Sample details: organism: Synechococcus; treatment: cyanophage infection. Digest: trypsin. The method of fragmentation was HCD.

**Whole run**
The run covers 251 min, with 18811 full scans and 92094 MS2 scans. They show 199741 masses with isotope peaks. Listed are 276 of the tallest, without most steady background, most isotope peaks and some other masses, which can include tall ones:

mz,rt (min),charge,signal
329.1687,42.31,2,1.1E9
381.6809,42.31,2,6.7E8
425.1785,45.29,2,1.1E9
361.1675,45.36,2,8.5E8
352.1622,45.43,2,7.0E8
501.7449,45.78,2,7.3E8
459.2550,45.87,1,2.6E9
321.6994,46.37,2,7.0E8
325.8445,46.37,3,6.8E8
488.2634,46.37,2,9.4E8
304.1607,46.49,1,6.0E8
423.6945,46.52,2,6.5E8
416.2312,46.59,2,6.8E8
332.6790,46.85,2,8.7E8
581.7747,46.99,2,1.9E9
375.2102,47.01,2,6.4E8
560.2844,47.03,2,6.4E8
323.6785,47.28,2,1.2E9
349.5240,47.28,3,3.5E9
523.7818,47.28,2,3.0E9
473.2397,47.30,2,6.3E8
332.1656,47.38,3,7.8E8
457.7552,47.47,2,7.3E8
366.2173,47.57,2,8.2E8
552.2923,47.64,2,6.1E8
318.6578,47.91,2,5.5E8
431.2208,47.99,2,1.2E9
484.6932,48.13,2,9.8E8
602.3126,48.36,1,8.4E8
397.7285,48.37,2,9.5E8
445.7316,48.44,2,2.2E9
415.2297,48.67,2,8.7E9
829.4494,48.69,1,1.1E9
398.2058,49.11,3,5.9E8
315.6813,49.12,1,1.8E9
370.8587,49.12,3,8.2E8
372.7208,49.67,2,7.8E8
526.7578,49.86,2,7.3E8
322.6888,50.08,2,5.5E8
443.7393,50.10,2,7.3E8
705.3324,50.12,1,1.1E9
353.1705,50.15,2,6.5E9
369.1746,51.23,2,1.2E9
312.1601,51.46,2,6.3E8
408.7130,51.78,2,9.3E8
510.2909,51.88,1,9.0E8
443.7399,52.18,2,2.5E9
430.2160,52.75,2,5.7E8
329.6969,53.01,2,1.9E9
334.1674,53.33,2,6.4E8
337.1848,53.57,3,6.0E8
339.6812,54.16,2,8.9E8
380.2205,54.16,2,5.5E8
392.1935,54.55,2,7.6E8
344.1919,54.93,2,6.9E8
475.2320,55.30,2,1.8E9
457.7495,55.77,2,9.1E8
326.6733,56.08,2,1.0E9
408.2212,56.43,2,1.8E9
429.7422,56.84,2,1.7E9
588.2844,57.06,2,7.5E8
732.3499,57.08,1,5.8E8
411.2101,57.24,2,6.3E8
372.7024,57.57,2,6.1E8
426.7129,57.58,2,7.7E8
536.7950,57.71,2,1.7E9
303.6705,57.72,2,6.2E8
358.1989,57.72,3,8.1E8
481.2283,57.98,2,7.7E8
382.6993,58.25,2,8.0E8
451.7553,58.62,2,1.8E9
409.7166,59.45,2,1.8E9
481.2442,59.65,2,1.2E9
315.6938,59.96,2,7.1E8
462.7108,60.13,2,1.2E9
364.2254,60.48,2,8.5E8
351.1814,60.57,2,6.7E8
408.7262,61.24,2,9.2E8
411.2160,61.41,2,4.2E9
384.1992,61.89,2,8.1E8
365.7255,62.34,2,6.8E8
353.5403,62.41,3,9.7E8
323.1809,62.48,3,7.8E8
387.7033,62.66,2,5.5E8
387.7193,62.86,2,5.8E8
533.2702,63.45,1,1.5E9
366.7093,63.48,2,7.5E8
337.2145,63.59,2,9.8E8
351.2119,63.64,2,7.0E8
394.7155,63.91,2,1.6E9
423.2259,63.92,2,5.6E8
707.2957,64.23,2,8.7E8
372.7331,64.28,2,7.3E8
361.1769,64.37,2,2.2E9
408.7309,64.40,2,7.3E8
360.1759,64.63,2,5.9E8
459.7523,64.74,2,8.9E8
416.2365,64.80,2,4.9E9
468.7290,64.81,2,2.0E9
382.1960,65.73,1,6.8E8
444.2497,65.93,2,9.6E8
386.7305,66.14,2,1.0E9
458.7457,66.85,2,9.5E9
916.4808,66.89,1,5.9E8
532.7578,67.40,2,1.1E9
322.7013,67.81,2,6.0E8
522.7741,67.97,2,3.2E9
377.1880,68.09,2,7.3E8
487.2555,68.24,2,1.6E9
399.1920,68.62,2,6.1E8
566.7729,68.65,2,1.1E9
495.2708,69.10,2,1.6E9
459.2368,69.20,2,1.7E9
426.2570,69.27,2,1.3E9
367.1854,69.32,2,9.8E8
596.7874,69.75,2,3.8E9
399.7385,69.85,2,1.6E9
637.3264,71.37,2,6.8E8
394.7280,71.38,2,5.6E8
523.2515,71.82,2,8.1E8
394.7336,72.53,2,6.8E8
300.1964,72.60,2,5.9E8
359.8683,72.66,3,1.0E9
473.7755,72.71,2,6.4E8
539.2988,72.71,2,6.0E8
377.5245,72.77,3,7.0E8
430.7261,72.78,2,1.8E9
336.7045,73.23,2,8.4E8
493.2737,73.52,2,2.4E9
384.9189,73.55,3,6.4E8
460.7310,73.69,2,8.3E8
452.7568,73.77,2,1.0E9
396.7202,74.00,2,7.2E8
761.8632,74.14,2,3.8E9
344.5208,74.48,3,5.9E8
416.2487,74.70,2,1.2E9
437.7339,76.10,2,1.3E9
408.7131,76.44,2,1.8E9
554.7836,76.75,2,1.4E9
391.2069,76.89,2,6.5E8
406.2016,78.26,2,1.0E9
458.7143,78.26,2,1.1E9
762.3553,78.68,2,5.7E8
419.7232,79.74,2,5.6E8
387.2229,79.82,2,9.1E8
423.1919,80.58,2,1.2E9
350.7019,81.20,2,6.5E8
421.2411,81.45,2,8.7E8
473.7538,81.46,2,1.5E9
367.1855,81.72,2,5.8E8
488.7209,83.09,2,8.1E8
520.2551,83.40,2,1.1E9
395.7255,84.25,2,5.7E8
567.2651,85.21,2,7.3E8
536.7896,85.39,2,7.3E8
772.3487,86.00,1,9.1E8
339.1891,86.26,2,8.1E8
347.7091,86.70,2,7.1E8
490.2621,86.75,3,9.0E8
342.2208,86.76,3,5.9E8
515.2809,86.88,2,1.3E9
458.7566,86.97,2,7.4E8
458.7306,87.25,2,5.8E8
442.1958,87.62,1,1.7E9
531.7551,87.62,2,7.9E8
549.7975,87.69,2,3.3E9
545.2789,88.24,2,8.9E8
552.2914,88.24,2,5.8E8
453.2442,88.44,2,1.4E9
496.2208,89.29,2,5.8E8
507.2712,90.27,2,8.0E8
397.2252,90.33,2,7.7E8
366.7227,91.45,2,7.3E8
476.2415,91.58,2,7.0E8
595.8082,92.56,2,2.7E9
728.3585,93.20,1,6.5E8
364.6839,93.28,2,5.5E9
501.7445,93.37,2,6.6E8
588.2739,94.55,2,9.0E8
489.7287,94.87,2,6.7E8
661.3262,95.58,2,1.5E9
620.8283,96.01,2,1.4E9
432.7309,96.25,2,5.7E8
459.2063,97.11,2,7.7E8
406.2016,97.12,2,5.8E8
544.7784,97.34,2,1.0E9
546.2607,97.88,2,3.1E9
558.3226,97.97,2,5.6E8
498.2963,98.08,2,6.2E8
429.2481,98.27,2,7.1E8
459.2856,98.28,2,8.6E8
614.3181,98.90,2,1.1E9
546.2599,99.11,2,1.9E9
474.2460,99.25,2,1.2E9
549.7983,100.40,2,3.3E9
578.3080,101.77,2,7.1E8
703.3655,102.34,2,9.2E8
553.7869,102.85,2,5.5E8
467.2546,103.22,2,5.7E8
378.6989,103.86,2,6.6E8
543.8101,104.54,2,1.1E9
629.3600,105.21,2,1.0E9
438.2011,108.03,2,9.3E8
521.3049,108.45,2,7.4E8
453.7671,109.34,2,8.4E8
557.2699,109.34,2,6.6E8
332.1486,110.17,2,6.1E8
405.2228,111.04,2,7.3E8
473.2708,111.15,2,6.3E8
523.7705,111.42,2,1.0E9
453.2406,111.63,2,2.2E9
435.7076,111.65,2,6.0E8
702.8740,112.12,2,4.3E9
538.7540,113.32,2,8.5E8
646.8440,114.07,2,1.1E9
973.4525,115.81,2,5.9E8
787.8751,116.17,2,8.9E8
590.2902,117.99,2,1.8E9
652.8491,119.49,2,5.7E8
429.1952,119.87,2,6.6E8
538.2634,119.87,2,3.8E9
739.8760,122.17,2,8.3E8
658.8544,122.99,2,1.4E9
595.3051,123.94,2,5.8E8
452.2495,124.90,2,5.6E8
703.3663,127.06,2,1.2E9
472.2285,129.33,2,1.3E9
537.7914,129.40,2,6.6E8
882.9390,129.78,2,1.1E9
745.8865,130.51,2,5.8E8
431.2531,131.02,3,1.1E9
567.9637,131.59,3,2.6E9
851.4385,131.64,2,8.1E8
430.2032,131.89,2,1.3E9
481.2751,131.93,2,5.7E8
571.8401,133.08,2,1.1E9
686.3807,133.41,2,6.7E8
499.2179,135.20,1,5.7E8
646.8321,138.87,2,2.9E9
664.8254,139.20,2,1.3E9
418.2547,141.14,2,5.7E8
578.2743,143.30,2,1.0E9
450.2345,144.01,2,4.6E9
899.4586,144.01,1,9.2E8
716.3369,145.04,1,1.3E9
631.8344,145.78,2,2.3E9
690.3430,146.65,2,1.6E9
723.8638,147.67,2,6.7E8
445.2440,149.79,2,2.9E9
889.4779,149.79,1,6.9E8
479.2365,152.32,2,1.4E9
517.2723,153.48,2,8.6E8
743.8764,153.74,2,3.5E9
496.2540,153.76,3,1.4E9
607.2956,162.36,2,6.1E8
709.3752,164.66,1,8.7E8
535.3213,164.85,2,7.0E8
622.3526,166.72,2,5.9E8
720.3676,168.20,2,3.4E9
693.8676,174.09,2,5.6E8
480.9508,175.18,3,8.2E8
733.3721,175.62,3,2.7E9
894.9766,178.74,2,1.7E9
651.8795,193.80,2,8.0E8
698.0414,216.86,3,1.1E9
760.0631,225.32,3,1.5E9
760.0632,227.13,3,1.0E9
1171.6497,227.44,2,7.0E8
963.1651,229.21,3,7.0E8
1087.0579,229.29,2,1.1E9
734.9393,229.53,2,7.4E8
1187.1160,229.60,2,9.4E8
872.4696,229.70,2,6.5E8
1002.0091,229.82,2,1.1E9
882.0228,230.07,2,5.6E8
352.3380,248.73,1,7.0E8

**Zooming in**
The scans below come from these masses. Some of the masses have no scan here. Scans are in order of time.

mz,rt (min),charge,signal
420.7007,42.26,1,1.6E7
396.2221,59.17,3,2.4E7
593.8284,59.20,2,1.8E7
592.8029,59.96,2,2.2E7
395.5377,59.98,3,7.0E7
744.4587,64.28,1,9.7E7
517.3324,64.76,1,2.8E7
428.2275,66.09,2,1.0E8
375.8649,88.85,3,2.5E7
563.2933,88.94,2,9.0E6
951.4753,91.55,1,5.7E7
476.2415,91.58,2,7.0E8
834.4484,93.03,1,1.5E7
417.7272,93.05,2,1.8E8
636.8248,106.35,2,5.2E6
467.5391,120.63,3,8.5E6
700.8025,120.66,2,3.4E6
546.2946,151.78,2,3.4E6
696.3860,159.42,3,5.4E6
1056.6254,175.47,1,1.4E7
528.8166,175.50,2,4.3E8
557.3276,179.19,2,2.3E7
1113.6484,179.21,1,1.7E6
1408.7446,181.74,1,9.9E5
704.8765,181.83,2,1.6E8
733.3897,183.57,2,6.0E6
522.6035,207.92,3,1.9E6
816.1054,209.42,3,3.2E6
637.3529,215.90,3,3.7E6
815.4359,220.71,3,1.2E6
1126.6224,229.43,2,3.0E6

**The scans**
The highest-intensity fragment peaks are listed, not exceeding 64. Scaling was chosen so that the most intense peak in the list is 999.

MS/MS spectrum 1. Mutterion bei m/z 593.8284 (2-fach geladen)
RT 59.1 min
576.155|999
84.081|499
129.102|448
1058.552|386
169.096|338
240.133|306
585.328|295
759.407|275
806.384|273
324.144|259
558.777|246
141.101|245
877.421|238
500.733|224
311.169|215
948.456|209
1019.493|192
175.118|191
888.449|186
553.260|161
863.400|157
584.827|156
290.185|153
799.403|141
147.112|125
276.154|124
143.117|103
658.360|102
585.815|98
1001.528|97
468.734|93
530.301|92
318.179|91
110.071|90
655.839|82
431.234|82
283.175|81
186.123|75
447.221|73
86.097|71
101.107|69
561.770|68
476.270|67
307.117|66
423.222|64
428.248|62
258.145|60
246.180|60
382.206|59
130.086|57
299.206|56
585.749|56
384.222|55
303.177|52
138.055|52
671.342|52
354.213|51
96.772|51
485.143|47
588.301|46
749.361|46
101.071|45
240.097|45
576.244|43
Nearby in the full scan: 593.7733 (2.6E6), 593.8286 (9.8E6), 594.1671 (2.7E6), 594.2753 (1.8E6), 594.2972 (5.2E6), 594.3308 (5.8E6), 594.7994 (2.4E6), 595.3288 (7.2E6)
Interpretation: KGLETQVQQR - near certain
Annotation: 84.081 -> imm K-NH3 | 86.097 -> imm L/I | 101.071 -> imm Q | 101.107 -> a1 | 169.096 -> b2-NH3 | 175.118 -> y1 | 186.123 -> b2 | 299.206 -> b3 | 303.177 -> y2 | 428.248 -> b4 | 431.234 -> y3 | 530.301 -> y4 | 584.827 -> prec-H2O++ | 658.360 -> y5 | 759.407 -> y6 | 888.449 -> y7 | 1001.528 -> y8 | 1058.552 -> y9

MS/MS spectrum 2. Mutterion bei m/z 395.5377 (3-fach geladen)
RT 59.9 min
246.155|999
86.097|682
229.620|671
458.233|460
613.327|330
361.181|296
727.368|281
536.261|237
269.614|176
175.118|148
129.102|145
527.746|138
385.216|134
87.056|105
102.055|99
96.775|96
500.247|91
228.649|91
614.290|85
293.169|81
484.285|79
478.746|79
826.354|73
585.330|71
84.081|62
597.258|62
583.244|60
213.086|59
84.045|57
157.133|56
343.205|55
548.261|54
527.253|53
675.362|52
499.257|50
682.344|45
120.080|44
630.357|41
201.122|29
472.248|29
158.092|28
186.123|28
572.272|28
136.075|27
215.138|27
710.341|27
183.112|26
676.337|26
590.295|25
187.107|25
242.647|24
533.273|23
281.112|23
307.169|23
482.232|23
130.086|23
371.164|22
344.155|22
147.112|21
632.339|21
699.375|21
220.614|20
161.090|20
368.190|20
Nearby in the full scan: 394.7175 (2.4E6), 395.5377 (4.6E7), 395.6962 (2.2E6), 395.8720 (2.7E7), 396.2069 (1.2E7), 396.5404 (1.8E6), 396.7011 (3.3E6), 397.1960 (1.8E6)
Interpretation: LDRVENPDAR - near certain
Annotation: 84.045 -> imm E-H2O | 86.097 -> imm L/I | 87.056 -> imm N | 102.055 -> imm E | 158.092 -> y1-NH3 | 175.118 -> y1 | 201.122 -> a2 | 213.086 -> internal-PD | 220.614 -> y4-H2O++ | 229.620 -> y4++ | 242.647 -> b4++ | 246.155 -> y2 | 307.169 -> b5++ | 344.155 -> y3-NH3 | 361.181 -> y3 | 368.190 -> b3-NH3 | 385.216 -> b3 | 458.233 -> y4 | 478.746 -> y8++ | 484.285 -> b4 | 499.257 -> internal-RVEN | 500.247 -> internal-DRVE | 527.253 -> y9-H2O++ | 527.746 -> y9-NH3++ | 536.261 -> y9++ | 572.272 -> y5 | 585.330 -> a5 | 613.327 -> b5 | 699.375 -> a6 | 710.341 -> b6-NH3 | 727.368 -> b6

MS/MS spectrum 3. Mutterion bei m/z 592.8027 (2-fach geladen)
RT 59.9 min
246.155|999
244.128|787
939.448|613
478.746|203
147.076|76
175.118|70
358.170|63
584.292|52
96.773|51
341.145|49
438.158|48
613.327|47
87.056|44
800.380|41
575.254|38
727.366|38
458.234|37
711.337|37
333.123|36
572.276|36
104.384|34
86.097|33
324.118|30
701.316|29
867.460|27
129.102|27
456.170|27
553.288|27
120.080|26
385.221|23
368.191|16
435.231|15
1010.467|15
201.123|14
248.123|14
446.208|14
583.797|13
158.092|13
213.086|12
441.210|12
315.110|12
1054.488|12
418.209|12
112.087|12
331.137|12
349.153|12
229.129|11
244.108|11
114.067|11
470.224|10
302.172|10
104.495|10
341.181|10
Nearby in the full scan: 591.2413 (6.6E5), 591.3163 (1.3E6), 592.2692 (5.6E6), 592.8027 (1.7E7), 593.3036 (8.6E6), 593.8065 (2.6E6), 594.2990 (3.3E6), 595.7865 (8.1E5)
Same neutral mass as scan 2, at another charge and at about the same time. Recurring here: scan 2's b3, b5, b6, y1, y2, y4, y5 and y8++.
Interpretation: LDRVENPDAR - near certain
Annotation: 86.097 -> imm L/I | 87.056 -> imm N | 112.087 -> imm R-NH3 | 158.092 -> y1-NH3 | 175.118 -> y1 | 201.123 -> a2 | 213.086 -> internal-PD | 229.129 -> y2-NH3 | 246.155 -> y2 | 341.145 -> internal-ENP | 368.191 -> b3-NH3 | 385.221 -> b3 | 441.210 -> y4-NH3 | 456.170 -> internal-ENPD | 458.234 -> y4 | 470.224 -> b8++ | 478.746 -> y8++ | 572.276 -> y5 | 583.797 -> prec-H2O++ | 584.292 -> prec-NH3++ | 613.327 -> b5 | 701.316 -> y6 | 727.366 -> b6 | 800.380 -> y7 | 939.448 -> b8 | 1054.488 -> y9-NH3

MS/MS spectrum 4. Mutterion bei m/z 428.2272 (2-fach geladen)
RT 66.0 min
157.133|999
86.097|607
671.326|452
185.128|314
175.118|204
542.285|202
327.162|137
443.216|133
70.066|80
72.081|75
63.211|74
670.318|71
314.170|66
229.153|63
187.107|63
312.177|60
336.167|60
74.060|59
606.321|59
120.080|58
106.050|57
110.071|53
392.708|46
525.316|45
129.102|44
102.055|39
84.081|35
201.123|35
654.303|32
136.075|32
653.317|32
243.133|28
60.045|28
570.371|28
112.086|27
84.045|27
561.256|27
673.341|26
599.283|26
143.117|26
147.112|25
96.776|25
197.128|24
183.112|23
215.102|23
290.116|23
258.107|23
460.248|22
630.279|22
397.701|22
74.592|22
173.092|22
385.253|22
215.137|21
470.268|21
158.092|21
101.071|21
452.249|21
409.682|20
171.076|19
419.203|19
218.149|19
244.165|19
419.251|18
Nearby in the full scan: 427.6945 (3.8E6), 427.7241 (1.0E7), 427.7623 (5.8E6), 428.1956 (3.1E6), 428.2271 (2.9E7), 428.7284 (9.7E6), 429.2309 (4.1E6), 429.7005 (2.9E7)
Interpretation: AIEVMHR - near certain
Annotation: 72.081 -> imm V | 84.045 -> imm E-H2O | 86.097 -> imm L/I | 102.055 -> imm E | 110.071 -> imm H | 112.086 -> imm R-NH3 | 157.133 -> a2 | 158.092 -> y1-NH3 | 175.118 -> y1 | 185.128 -> b2 | 215.137 -> internal-IE-CO | 243.133 -> internal-IE | 312.177 -> y2 | 314.170 -> b3 | 327.162 -> y5-H2O++ | 336.167 -> y5++ | 392.708 -> y6++ | 443.216 -> y3 | 542.285 -> y4 | 653.317 -> y5-H2O | 654.303 -> y5-NH3 | 671.326 -> y5

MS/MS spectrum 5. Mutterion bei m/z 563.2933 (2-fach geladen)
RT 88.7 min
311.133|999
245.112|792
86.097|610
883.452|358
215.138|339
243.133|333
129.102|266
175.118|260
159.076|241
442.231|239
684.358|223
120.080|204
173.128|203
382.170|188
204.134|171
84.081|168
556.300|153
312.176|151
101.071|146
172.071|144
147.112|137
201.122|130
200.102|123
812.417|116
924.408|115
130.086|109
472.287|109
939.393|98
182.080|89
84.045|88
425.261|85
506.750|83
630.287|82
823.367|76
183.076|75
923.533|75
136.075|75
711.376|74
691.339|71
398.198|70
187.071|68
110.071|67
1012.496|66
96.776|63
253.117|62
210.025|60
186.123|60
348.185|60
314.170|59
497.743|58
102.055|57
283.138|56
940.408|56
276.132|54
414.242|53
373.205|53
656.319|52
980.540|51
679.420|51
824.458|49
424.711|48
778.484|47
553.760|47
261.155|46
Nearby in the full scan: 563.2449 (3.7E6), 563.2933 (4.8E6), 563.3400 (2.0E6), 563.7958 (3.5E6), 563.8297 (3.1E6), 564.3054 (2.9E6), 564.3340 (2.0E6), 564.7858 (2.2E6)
Interpretation: LEAQQMIHR - near certain
Annotation: 84.045 -> imm E-H2O | 86.097 -> imm L/I | 101.071 -> imm Q | 102.055 -> imm E | 110.071 -> imm H | 175.118 -> y1 | 215.138 -> a2 | 243.133 -> b2 | 312.176 -> y2 | 314.170 -> b3 | 398.198 -> y6-NH3++ | 425.261 -> y3 | 442.231 -> b4 | 497.743 -> y8-H2O++ | 506.750 -> y8++ | 556.300 -> y4 | 684.358 -> y5 | 812.417 -> y6 | 883.452 -> y7 | 1012.496 -> y8

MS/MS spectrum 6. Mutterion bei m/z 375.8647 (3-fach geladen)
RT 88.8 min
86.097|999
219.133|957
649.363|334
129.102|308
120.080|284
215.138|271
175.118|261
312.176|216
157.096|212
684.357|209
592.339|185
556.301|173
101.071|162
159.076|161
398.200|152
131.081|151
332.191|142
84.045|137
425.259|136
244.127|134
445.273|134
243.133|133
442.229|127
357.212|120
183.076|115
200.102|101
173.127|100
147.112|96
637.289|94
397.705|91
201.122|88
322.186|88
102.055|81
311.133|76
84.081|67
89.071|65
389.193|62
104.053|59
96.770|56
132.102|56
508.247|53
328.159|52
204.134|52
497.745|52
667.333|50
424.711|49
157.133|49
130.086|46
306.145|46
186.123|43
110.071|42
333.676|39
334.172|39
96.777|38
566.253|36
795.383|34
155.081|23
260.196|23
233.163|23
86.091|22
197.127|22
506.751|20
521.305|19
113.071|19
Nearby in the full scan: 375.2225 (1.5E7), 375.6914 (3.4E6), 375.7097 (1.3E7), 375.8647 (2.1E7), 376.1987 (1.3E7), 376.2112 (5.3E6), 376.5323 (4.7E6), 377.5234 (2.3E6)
Same neutral mass as scan 5, in a different charge state and at about the same time. Shared peaks include scan 5's b2, b4, y1, y2, y3, y4, y5 and y8++.
Interpretation: LEAQQMIHR - near certain
Annotation: 84.045 -> imm E-H2O | 86.097 -> imm L/I | 101.071 -> imm Q | 102.055 -> imm E | 104.053 -> imm M | 110.071 -> imm H | 175.118 -> y1 | 215.138 -> a2 | 243.133 -> b2 | 312.176 -> y2 | 328.159 -> internal-AQQ | 334.172 -> y5-NH3++ | 398.200 -> y6-NH3++ | 425.259 -> y3 | 442.229 -> b4 | 497.745 -> y8-H2O++ | 506.751 -> y8++ | 556.301 -> y4 | 667.333 -> y5-NH3 | 684.357 -> y5 | 795.383 -> y6-NH3

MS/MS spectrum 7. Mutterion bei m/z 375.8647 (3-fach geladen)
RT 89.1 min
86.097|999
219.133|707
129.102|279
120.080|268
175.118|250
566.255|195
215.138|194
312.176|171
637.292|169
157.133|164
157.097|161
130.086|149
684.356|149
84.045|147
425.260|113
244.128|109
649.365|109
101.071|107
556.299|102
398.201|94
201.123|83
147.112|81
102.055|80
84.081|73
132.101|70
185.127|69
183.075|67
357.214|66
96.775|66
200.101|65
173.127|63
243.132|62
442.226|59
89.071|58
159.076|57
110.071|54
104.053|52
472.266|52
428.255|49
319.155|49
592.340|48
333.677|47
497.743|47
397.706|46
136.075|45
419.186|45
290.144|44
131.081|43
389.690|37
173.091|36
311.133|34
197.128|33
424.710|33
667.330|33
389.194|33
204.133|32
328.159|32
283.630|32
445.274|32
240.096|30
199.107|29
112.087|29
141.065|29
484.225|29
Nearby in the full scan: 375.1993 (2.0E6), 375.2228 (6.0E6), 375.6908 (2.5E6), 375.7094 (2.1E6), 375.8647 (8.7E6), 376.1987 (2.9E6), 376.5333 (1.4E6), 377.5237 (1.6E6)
Same precursor as scan 6 and at about the same time. The peaks in common include scan 6's b2, b4, y1, y2, y3, y4 and y5.
Interpretation: LEAQQMIHR - near certain
Annotation: 84.045 -> imm E-H2O | 86.097 -> imm L/I | 101.071 -> imm Q | 102.055 -> imm E | 104.053 -> imm M | 110.071 -> imm H | 112.087 -> imm R-NH3 | 175.118 -> y1 | 215.138 -> a2 | 243.132 -> b2 | 312.176 -> y2 | 328.159 -> internal-AQQ | 398.201 -> y6-NH3++ | 425.260 -> y3 | 442.226 -> b4 | 497.743 -> y8-H2O++ | 556.299 -> y4 | 667.330 -> y5-NH3 | 684.356 -> y5

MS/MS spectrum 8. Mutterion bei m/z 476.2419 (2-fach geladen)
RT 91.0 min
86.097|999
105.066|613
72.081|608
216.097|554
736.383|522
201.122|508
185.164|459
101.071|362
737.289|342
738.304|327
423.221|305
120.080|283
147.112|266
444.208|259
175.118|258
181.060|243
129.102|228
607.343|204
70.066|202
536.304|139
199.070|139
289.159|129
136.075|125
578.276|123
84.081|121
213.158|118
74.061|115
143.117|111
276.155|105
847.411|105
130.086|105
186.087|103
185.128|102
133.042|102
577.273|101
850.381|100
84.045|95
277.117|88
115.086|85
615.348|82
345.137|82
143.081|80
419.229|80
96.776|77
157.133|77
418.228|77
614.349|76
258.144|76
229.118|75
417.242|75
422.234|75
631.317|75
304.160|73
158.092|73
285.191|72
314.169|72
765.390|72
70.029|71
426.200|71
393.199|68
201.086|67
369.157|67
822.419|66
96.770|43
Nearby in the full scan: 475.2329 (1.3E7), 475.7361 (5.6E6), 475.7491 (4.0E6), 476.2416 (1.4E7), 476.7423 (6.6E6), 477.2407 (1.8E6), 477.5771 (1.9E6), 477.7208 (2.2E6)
Interpretation: SQEAIFEK - near certain
Annotation: 84.045 -> imm E-H2O | 84.081 -> imm K-NH3 | 86.097 -> imm L/I | 101.071 -> imm Q | 120.080 -> imm F | 129.102 -> y1-H2O | 130.086 -> y1-NH3 | 147.112 -> y1 | 199.070 -> b2-NH3 | 216.097 -> b2 | 258.144 -> y2-H2O | 276.155 -> y2 | 314.169 -> internal-EAI | 345.137 -> b3 | 423.221 -> y3 | 536.304 -> y4 | 607.343 -> y5 | 736.383 -> y6 | 847.411 -> y7-NH3

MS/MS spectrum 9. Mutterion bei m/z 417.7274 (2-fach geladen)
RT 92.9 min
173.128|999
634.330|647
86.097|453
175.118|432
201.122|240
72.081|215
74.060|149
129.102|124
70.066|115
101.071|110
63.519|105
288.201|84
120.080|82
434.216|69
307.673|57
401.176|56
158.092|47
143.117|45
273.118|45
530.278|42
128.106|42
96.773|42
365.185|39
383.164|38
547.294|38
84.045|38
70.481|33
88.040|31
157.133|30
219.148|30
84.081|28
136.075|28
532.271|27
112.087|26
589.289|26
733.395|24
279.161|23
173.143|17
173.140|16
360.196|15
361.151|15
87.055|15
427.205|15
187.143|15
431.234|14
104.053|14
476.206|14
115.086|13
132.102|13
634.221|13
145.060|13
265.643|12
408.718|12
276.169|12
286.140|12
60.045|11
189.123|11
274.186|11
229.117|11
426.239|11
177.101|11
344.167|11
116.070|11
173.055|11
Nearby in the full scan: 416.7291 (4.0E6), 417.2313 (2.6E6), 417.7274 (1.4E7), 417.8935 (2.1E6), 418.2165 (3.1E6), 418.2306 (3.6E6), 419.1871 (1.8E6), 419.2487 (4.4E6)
Interpretation: TVSLC(cam)VR - near certain
Annotation: 60.045 -> imm S | 72.081 -> imm V | 74.060 -> a1 | 86.097 -> imm L/I | 112.087 -> imm R-NH3 | 158.092 -> y1-NH3 | 173.128 -> a2 | 175.118 -> y1 | 201.122 -> b2 | 265.643 -> y4-NH3++ | 274.186 -> y2 | 361.151 -> internal-SLC(cam) | 408.718 -> prec-H2O++ | 434.216 -> y3 | 547.294 -> y4 | 634.330 -> y5 | 733.395 -> y6

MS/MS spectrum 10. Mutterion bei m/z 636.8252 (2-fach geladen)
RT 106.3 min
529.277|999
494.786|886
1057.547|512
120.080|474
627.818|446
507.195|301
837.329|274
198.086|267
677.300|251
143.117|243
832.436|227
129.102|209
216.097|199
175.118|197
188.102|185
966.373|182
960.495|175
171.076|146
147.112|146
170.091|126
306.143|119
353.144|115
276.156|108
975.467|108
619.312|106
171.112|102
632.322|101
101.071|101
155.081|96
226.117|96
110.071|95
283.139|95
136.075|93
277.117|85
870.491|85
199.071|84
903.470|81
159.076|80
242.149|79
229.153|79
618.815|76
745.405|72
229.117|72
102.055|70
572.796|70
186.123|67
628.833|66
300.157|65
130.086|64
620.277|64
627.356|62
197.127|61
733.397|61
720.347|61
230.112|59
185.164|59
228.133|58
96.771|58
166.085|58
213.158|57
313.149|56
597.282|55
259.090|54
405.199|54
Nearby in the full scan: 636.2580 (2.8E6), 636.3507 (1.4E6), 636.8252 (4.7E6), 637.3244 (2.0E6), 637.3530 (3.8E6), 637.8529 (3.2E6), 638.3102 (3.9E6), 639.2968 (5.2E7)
Interpretation: QSPGASLNLEEK - near certain
Annotation: 101.071 -> a1 | 102.055 -> imm E | 129.102 -> y1-H2O | 130.086 -> y1-NH3 | 147.112 -> y1 | 155.081 -> internal-PG | 159.076 -> internal-AS | 188.102 -> a2 | 198.086 -> b2-H2O | 199.071 -> b2-NH3 | 216.097 -> b2 | 226.117 -> internal-PGA | 228.133 -> internal-LN | 259.090 -> internal-EE | 276.156 -> y2 | 313.149 -> b3 | 353.144 -> b4-NH3 | 405.199 -> y3 | 529.277 -> y10++ | 572.796 -> y11++ | 627.818 -> prec-H2O++ | 632.322 -> y5 | 745.405 -> y6 | 832.436 -> y7 | 903.470 -> y8 | 960.495 -> y9 | 1057.547 -> y10

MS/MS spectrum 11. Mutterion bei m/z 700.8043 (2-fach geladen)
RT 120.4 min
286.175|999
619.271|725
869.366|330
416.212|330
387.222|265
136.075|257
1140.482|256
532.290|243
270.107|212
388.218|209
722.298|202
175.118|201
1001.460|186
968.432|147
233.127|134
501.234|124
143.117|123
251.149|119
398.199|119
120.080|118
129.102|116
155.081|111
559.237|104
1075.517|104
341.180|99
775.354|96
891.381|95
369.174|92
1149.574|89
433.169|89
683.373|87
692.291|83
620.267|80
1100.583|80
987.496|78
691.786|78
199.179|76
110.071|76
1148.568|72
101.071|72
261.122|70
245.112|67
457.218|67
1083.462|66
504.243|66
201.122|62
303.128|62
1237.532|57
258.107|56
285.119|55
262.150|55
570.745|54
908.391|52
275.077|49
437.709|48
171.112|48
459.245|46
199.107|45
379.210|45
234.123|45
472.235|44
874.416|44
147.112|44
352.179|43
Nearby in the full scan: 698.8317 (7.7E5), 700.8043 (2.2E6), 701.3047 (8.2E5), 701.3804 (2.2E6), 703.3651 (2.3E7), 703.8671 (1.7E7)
Interpretation: YPGDVFYC(cam)HSR - near certain
Annotation: 110.071 -> imm H | 120.080 -> imm F | 136.075 -> imm Y | 175.118 -> y1 | 233.127 -> a2 | 261.122 -> b2 | 262.150 -> y2 | 270.107 -> internal-PGD | 369.174 -> internal-PGDV | 433.169 -> b4 | 559.237 -> y4 | 570.745 -> y9++ | 619.271 -> y10++ | 692.291 -> prec-NH3++ | 722.298 -> y5 | 869.366 -> y6 | 968.432 -> y7 | 1083.462 -> y8 | 1140.482 -> y9 | 1237.532 -> y10

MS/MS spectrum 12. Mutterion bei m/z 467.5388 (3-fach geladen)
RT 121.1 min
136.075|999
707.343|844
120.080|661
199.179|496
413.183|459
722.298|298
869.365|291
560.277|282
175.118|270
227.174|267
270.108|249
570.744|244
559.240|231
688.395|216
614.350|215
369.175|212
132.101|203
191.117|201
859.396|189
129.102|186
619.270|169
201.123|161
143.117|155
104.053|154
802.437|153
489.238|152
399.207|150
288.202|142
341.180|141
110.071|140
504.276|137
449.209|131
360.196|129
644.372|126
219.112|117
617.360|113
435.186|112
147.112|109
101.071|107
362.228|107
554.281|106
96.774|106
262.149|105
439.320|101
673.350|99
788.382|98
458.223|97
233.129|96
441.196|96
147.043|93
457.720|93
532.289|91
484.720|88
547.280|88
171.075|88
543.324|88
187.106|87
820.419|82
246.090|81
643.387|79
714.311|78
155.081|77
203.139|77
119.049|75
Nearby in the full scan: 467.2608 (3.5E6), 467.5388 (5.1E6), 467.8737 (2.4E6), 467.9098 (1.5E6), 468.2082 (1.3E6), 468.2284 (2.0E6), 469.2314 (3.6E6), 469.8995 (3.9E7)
The same neutral mass as scan 11, at another charge. Recurring here: scan 11's y1, y2, y4, y5, y6, y9++ and y10++.
Interpretation: YPGDVFYC(cam)HSR - near certain
Annotation: 110.071 -> imm H | 120.080 -> imm F | 136.075 -> imm Y | 175.118 -> y1 | 233.129 -> a2 | 262.149 -> y2 | 270.108 -> internal-PGD | 369.175 -> internal-PGDV | 399.207 -> y3 | 413.183 -> y10+++ | 435.186 -> y6++ | 484.720 -> y7++ | 559.240 -> y4 | 570.744 -> y9++ | 619.270 -> y10++ | 722.298 -> y5 | 869.365 -> y6

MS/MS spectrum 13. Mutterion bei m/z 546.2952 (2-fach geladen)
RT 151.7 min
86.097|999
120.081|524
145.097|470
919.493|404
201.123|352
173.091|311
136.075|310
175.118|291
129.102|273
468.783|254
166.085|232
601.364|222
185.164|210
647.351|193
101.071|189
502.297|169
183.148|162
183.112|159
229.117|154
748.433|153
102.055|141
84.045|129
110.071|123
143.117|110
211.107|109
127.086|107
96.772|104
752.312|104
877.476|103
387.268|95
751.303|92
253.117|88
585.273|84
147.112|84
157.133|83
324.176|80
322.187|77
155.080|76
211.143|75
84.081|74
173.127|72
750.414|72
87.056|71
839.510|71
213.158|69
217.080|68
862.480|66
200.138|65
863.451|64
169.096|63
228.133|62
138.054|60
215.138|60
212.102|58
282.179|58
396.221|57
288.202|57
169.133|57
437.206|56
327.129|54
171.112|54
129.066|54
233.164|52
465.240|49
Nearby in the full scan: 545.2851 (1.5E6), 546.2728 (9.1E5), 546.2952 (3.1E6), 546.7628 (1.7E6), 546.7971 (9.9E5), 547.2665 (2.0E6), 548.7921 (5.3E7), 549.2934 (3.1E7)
Interpretation: TAGNFVDLVR - near certain
Annotation: 86.097 -> imm L/I | 87.056 -> imm N | 101.071 -> internal-AG-CO | 120.081 -> imm F | 129.066 -> internal-AG | 145.097 -> a2 | 155.080 -> b2-H2O | 173.091 -> b2 | 175.118 -> y1 | 185.164 -> internal-LV-CO | 201.123 -> internal-DL-CO | 212.102 -> b3-H2O | 213.158 -> internal-LV | 229.117 -> internal-DL | 327.129 -> b4-NH3 | 387.268 -> y3 | 502.297 -> y4 | 601.364 -> y5 | 748.433 -> y6 | 862.480 -> y7 | 919.493 -> y8

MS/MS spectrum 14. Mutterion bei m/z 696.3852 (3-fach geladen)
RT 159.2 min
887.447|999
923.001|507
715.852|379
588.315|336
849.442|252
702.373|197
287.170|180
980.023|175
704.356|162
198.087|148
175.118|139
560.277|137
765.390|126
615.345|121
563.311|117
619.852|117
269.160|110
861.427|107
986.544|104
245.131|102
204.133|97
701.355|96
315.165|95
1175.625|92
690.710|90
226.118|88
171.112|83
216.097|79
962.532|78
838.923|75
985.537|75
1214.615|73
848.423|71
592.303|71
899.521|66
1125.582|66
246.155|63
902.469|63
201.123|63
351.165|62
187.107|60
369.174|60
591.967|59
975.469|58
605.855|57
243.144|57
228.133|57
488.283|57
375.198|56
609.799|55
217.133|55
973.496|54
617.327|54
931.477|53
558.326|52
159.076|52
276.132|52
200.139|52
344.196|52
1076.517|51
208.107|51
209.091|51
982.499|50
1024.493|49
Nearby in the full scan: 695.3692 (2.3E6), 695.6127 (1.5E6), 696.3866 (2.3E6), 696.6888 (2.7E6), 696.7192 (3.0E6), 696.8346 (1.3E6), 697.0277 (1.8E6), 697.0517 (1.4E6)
Interpretation: KNPNRPIASFIFSGPTGVGK - very likely
Annotation: 187.107 -> y2-NH3 | 204.133 -> y2 | 226.118 -> b2-NH3 | 243.144 -> b2 | 315.165 -> internal-TGVG | 558.326 -> y6 | 563.311 -> b10++ | 615.345 -> y7 | 619.852 -> b11++ | 690.710 -> prec-NH3+++ | 702.373 -> y8 | 849.442 -> y9 | 923.001 -> y18++ | 962.532 -> y10 | 980.023 -> y19++

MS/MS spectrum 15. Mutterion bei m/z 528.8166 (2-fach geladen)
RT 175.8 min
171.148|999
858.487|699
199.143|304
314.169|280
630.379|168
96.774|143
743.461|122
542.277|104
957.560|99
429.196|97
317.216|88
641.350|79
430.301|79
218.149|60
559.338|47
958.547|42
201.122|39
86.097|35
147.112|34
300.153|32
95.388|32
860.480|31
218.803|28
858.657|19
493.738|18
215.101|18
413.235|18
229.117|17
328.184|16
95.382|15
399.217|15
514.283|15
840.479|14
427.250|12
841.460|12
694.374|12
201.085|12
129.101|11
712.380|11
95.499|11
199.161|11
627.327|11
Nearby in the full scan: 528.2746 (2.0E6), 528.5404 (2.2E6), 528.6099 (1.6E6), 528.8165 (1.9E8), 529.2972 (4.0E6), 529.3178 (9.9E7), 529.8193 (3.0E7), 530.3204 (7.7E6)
Interpretation: VVDLAEIVAK - near certain
Annotation: 86.097 -> imm L/I | 129.101 -> y1-H2O | 147.112 -> y1 | 171.148 -> a2 | 199.143 -> b2 | 201.085 -> internal-AE | 201.122 -> y2-NH3 | 215.101 -> internal-VD | 218.149 -> y2 | 229.117 -> internal-DL | 300.153 -> internal-DLA | 314.169 -> b3 | 317.216 -> y3 | 328.184 -> internal-VDL | 413.235 -> internal-AEIV | 427.250 -> b4 | 429.196 -> internal-DLAE | 430.301 -> y4 | 559.338 -> y5 | 627.327 -> b6 | 630.379 -> y6 | 743.461 -> y7 | 840.479 -> y8-H2O | 841.460 -> y8-NH3 | 858.487 -> y8 | 957.560 -> y9

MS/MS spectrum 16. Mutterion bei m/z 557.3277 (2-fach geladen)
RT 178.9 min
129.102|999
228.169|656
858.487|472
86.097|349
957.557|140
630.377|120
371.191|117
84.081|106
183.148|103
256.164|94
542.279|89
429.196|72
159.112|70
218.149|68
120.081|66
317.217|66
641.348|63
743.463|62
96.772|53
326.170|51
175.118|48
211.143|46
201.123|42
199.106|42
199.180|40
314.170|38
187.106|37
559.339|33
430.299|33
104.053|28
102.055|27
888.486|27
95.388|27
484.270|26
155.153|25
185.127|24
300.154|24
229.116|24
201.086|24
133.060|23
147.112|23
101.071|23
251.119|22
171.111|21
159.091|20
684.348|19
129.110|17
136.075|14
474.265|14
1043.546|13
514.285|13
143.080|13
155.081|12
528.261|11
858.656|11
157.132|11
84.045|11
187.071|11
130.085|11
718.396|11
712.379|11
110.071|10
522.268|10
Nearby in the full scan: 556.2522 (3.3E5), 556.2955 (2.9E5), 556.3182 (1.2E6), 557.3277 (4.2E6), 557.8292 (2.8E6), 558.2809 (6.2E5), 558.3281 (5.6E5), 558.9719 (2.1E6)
Compared with scan 15, the neutral mass is about 57.02 Da heavier. Shared peaks include that scan's y2, y3, y4, y5, y6, y7, y8 and y9. Shifted by that mass: that scan's b2 to 256.164, b3 to 371.191, b4 to 484.270, b6 to 684.348.
Interpretation: (cam)-VVDLAEIVAK - very likely
Annotation: 84.045 -> imm E-H2O | 84.081 -> imm K-NH3 | 86.097 -> imm L/I | 102.055 -> imm E | 129.102 -> a1 | 130.085 -> y1-NH3 | 147.112 -> y1 | 157.132 -> internal-LA-CO | 171.111 -> internal-VA | 185.127 -> internal-LA | 201.086 -> internal-AE | 201.123 -> y2-NH3 | 218.149 -> y2 | 228.169 -> a2 | 229.116 -> internal-DL | 256.164 -> b2 | 300.154 -> internal-DLA | 314.170 -> internal-LAE | 317.217 -> y3 | 371.191 -> b3 | 429.196 -> internal-DLAE | 430.299 -> y4 | 484.270 -> b4 | 559.339 -> y5 | 630.377 -> y6 | 684.348 -> b6 | 743.463 -> y7 | 858.487 -> y8 | 957.557 -> y9

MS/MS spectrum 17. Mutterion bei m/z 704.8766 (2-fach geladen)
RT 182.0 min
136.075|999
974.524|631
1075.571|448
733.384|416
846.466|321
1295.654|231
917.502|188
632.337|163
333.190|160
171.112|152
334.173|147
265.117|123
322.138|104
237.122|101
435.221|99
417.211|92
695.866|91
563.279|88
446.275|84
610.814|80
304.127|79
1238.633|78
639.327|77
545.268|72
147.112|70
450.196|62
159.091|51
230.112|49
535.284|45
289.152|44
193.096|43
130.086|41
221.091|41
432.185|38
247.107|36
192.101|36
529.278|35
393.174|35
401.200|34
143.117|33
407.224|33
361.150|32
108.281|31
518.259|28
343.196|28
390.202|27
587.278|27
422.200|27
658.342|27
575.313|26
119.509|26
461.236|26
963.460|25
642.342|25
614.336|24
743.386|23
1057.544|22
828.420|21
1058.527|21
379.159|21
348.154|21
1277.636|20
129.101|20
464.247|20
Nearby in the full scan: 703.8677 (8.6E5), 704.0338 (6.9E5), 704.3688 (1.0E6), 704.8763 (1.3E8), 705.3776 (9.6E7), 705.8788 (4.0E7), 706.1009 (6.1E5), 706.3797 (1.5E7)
Interpretation: LGYTAAVTGELWK - near certain
Annotation: 129.101 -> y1-H2O | 130.086 -> y1-NH3 | 136.075 -> imm Y | 143.117 -> a2 | 147.112 -> y1 | 159.091 -> imm W | 171.112 -> b2 | 193.096 -> internal-GY-CO | 221.091 -> internal-GY | 237.122 -> internal-YT-CO | 247.107 -> internal-YT-H2O | 265.117 -> internal-YT | 304.127 -> internal-GYT-H2O | 322.138 -> internal-GYT | 333.190 -> y2 | 334.173 -> b3 | 343.196 -> internal-TAAV | 393.174 -> internal-GYTA | 401.200 -> internal-TGEL | 407.224 -> a4 | 417.211 -> b4-H2O | 435.221 -> b4 | 446.275 -> y3 | 575.313 -> y4 | 610.814 -> y11-H2O++ | 632.337 -> y5 | 639.327 -> y12-H2O++ | 695.866 -> prec-H2O++ | 733.384 -> y6 | 974.524 -> y9 | 1075.571 -> y10 | 1238.633 -> y11 | 1277.636 -> y12-H2O | 1295.654 -> y12

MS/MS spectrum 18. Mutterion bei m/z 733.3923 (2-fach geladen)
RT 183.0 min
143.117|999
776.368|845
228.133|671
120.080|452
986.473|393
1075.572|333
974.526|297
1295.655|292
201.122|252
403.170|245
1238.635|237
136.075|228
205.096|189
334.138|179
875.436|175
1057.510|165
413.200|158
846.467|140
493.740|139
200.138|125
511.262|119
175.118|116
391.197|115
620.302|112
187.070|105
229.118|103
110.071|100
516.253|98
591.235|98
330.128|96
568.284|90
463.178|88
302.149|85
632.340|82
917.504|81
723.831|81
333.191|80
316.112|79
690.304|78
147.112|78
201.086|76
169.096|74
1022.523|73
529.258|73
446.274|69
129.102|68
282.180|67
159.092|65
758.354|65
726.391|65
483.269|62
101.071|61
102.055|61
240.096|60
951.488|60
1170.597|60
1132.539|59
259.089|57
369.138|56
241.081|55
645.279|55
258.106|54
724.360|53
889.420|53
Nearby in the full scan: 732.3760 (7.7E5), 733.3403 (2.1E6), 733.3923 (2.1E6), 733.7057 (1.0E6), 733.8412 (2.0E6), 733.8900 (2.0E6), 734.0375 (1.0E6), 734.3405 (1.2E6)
Compared with scan 17, the neutral mass is about 57.03 Da heavier. Shared peaks include scan 17's y1, y2, y3, y5, y9, y10, y11 and y12. Moved by the same mass: that scan's b3 to 391.197.
Interpretation: (cam)-LGYTAAVTGELWK - likely
Annotation: 102.055 -> imm E | 129.102 -> y1-H2O | 136.075 -> imm Y | 143.117 -> a1 | 147.112 -> y1 | 159.092 -> imm W | 200.138 -> a2 | 228.133 -> b2 | 333.191 -> y2 | 391.197 -> b3 | 446.274 -> y3 | 632.340 -> y5 | 974.526 -> y9 | 1075.572 -> y10 | 1238.635 -> y11 | 1295.655 -> y12

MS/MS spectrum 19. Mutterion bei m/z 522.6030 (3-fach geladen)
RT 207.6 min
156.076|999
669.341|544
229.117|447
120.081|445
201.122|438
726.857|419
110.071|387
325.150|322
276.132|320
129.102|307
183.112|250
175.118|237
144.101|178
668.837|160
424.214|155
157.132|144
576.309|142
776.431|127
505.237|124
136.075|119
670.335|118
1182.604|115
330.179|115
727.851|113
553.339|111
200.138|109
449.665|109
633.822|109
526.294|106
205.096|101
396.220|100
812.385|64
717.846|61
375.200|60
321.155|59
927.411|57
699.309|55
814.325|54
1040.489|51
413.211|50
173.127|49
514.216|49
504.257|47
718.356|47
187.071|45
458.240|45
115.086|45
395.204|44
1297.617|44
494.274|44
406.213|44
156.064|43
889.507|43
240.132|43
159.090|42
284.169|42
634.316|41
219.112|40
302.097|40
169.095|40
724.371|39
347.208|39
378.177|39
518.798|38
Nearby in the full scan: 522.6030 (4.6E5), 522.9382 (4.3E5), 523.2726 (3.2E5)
Interpretation: LDADDFLHIIEKH - near certain
Annotation: 110.071 -> imm H | 120.081 -> imm F | 156.076 -> y1 | 187.071 -> internal-DA | 201.122 -> a2 | 229.117 -> b2 | 284.169 -> y2 | 302.097 -> internal-DAD | 395.204 -> y3-H2O | 413.211 -> y3 | 518.798 -> y8++ | 526.294 -> y4 | 576.309 -> y9++ | 633.822 -> y10++ | 669.341 -> y11++ | 717.846 -> y12-H2O++ | 726.857 -> y12++ | 776.431 -> y6 | 889.507 -> y7 | 927.411 -> b8 | 1040.489 -> b9

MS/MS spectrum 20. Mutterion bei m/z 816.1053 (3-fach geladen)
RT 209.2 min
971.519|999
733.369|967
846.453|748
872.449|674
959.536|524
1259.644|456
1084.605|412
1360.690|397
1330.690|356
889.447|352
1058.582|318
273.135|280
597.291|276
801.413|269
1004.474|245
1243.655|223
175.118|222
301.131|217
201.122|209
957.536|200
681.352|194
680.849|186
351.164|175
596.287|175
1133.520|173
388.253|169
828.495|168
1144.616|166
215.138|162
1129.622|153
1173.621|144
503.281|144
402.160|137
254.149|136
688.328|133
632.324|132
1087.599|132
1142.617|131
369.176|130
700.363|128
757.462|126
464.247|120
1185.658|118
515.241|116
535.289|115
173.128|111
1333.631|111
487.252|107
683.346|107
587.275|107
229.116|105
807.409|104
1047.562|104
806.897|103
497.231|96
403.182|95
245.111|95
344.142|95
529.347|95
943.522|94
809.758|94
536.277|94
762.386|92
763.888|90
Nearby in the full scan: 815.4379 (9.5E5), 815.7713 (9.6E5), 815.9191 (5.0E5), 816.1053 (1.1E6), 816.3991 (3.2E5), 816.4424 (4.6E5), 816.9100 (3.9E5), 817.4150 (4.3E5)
Interpretation: KAMLEDIAVLTN(deam)GQLITEDAGLK selected as M+2 - very likely
Annotation: 201.122 -> internal-DI-CO | 215.138 -> internal-LT | 229.116 -> internal-DI | 388.253 -> y4 | 402.160 -> internal-TN(deam)GQ | 503.281 -> y5 | 632.324 -> y6 | 680.849 -> y13++ | 681.352 -> y13++ M+1 | 688.328 -> b6 | 733.369 -> y7 | 801.413 -> b7 | 809.758 -> prec-NH3+++ | 846.453 -> y8 | 872.449 -> b8 | 943.522 -> a9 | 959.536 -> y9 | 971.519 -> b9 | 1084.605 -> b10 | 1087.599 -> y10 | 1144.616 -> y11 | 1185.658 -> b11 | 1259.644 -> y12 | 1360.690 -> y13

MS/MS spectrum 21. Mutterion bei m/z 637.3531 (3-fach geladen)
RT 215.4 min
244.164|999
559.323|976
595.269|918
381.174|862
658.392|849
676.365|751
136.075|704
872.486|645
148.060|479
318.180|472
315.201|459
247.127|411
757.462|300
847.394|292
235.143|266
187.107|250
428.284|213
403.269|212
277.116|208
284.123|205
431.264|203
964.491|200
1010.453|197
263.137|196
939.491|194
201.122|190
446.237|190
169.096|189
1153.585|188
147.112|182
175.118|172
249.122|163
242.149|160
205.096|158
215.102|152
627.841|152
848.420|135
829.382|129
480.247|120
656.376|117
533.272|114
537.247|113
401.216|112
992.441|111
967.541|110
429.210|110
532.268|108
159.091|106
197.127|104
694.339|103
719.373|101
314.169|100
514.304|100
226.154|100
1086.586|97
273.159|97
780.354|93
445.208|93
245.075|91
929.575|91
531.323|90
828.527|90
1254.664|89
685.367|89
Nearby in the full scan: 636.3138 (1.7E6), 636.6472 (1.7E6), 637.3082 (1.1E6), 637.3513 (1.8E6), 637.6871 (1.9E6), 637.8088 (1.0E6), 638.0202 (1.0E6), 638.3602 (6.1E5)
Interpretation: FGLIQPPADVDVVMIAPK - near certain
Annotation: 147.112 -> y1 | 169.096 -> internal-PA | 187.107 -> internal-DV-CO | 205.096 -> b2 | 215.102 -> internal-DV | 226.154 -> y2-H2O | 242.149 -> internal-IQ | 244.164 -> y2 | 284.123 -> internal-PAD | 314.169 -> internal-VDV | 315.201 -> y3 | 318.180 -> b3 | 381.174 -> internal-PPAD | 403.269 -> a4 | 428.284 -> y4 | 431.264 -> b4 | 445.208 -> internal-DVVM | 531.323 -> a5 | 559.323 -> b5 | 595.269 -> internal-PPADVD | 627.841 -> y12++ | 656.376 -> b6 | 658.392 -> y6 | 676.365 -> y13++ | 757.462 -> y7 | 872.486 -> y8 | 939.491 -> b9 | 1086.586 -> y10 | 1153.585 -> b11 | 1254.664 -> y12

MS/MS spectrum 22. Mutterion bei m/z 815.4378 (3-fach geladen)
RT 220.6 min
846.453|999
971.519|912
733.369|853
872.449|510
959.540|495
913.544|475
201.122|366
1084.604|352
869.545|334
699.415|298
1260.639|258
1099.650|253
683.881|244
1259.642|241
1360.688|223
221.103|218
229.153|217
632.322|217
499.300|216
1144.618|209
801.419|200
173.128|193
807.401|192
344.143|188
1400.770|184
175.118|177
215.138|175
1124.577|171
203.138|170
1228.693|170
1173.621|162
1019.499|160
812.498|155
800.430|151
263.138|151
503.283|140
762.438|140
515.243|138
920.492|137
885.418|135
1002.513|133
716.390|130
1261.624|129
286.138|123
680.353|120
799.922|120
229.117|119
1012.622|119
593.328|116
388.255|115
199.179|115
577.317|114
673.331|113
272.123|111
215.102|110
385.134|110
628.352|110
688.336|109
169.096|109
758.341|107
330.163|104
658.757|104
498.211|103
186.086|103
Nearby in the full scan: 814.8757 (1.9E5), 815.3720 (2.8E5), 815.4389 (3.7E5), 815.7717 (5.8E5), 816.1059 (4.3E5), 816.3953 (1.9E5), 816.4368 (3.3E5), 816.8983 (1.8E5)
Interpretation: KAMLEDIAVLTN(deam)GQLITEDAGLK - near certain
Annotation: 186.086 -> internal-GQ | 201.122 -> internal-DI-CO | 215.138 -> internal-LT | 229.117 -> internal-DI | 330.163 -> internal-LTN(deam) | 388.255 -> y4 | 503.283 -> y5 | 593.328 -> b11++ | 632.322 -> y6 | 688.336 -> b6 | 733.369 -> y7 | 799.922 -> b15++ | 800.430 -> b15++ M+1 | 801.419 -> b7 | 846.453 -> y8 | 872.449 -> b8 | 959.540 -> y9 | 971.519 -> b9 | 1084.604 -> b10 | 1144.618 -> y11 | 1259.642 -> y12 | 1260.639 -> y12 M+1 | 1360.688 -> y13

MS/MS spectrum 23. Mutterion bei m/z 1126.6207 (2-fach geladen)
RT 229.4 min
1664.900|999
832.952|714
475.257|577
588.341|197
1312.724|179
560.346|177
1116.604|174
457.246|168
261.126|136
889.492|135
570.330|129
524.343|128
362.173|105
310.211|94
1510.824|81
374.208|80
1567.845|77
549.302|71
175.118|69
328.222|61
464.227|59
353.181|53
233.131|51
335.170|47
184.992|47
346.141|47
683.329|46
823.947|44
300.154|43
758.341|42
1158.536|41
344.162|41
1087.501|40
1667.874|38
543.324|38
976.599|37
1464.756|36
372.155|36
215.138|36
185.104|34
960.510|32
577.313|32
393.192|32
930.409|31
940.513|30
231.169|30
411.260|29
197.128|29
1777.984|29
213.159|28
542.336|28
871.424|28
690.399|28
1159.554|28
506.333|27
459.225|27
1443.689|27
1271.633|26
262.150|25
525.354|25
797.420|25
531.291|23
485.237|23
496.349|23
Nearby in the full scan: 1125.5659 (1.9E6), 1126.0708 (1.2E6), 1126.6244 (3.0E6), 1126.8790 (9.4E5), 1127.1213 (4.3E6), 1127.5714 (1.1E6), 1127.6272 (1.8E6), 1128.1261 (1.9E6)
Interpretation: LTLM(ox)IPGPTPVPETVLQAMAR selected as M+1 - likely
Annotation: 175.118 -> y1 | 197.128 -> b2-H2O | 215.138 -> b2 | 310.211 -> b3-H2O | 328.222 -> b3 | 344.162 -> internal-TLM(ox)-H2O | 353.181 -> internal-PGPT | 362.173 -> internal-TLM(ox) | 374.208 -> internal-LM(ox)I | 411.260 -> b4-CH4SO | 457.246 -> b4-H2O | 475.257 -> b4 | 524.343 -> b5-CH4SO | 549.302 -> internal-PGPTPV | 560.346 -> a5 | 570.330 -> b5-H2O | 588.341 -> b5 | 889.492 -> y8 | 940.513 -> b9

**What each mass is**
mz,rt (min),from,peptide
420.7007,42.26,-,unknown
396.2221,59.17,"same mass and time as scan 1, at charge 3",KGLETQVQQR
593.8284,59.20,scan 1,KGLETQVQQR
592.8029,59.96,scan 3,LDRVENPDAR
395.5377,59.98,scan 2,LDRVENPDAR
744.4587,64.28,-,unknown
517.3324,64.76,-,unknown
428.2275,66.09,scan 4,AIEVMHR
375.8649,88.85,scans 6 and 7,LEAQQMIHR
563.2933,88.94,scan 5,LEAQQMIHR
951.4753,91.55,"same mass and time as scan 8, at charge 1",SQEAIFEK
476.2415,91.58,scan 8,SQEAIFEK
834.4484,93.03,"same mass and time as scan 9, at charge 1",TVSLC(cam)VR
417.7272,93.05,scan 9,TVSLC(cam)VR
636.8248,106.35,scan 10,QSPGASLNLEEK
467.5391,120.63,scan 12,YPGDVFYC(cam)HSR
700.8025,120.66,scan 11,YPGDVFYC(cam)HSR
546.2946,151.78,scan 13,TAGNFVDLVR
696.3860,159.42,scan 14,KNPNRPIASFIFSGPTGVGK
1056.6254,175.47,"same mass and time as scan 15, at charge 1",VVDLAEIVAK
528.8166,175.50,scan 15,VVDLAEIVAK
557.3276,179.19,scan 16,(cam)-VVDLAEIVAK
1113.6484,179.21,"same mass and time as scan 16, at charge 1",(cam)-VVDLAEIVAK
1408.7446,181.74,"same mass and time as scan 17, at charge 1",LGYTAAVTGELWK
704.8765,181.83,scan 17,LGYTAAVTGELWK
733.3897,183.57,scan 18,(cam)-LGYTAAVTGELWK (uncertain)
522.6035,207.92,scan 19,LDADDFLHIIEKH
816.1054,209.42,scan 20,KAMLEDIAVLTN(deam)GQLITEDAGLK selected as M+2
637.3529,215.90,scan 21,FGLIQPPADVDVVMIAPK
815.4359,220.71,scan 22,KAMLEDIAVLTN(deam)GQLITEDAGLK
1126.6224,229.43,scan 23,LTLM(ox)IPGPTPVPETVLQAMAR selected as M+1 (uncertain)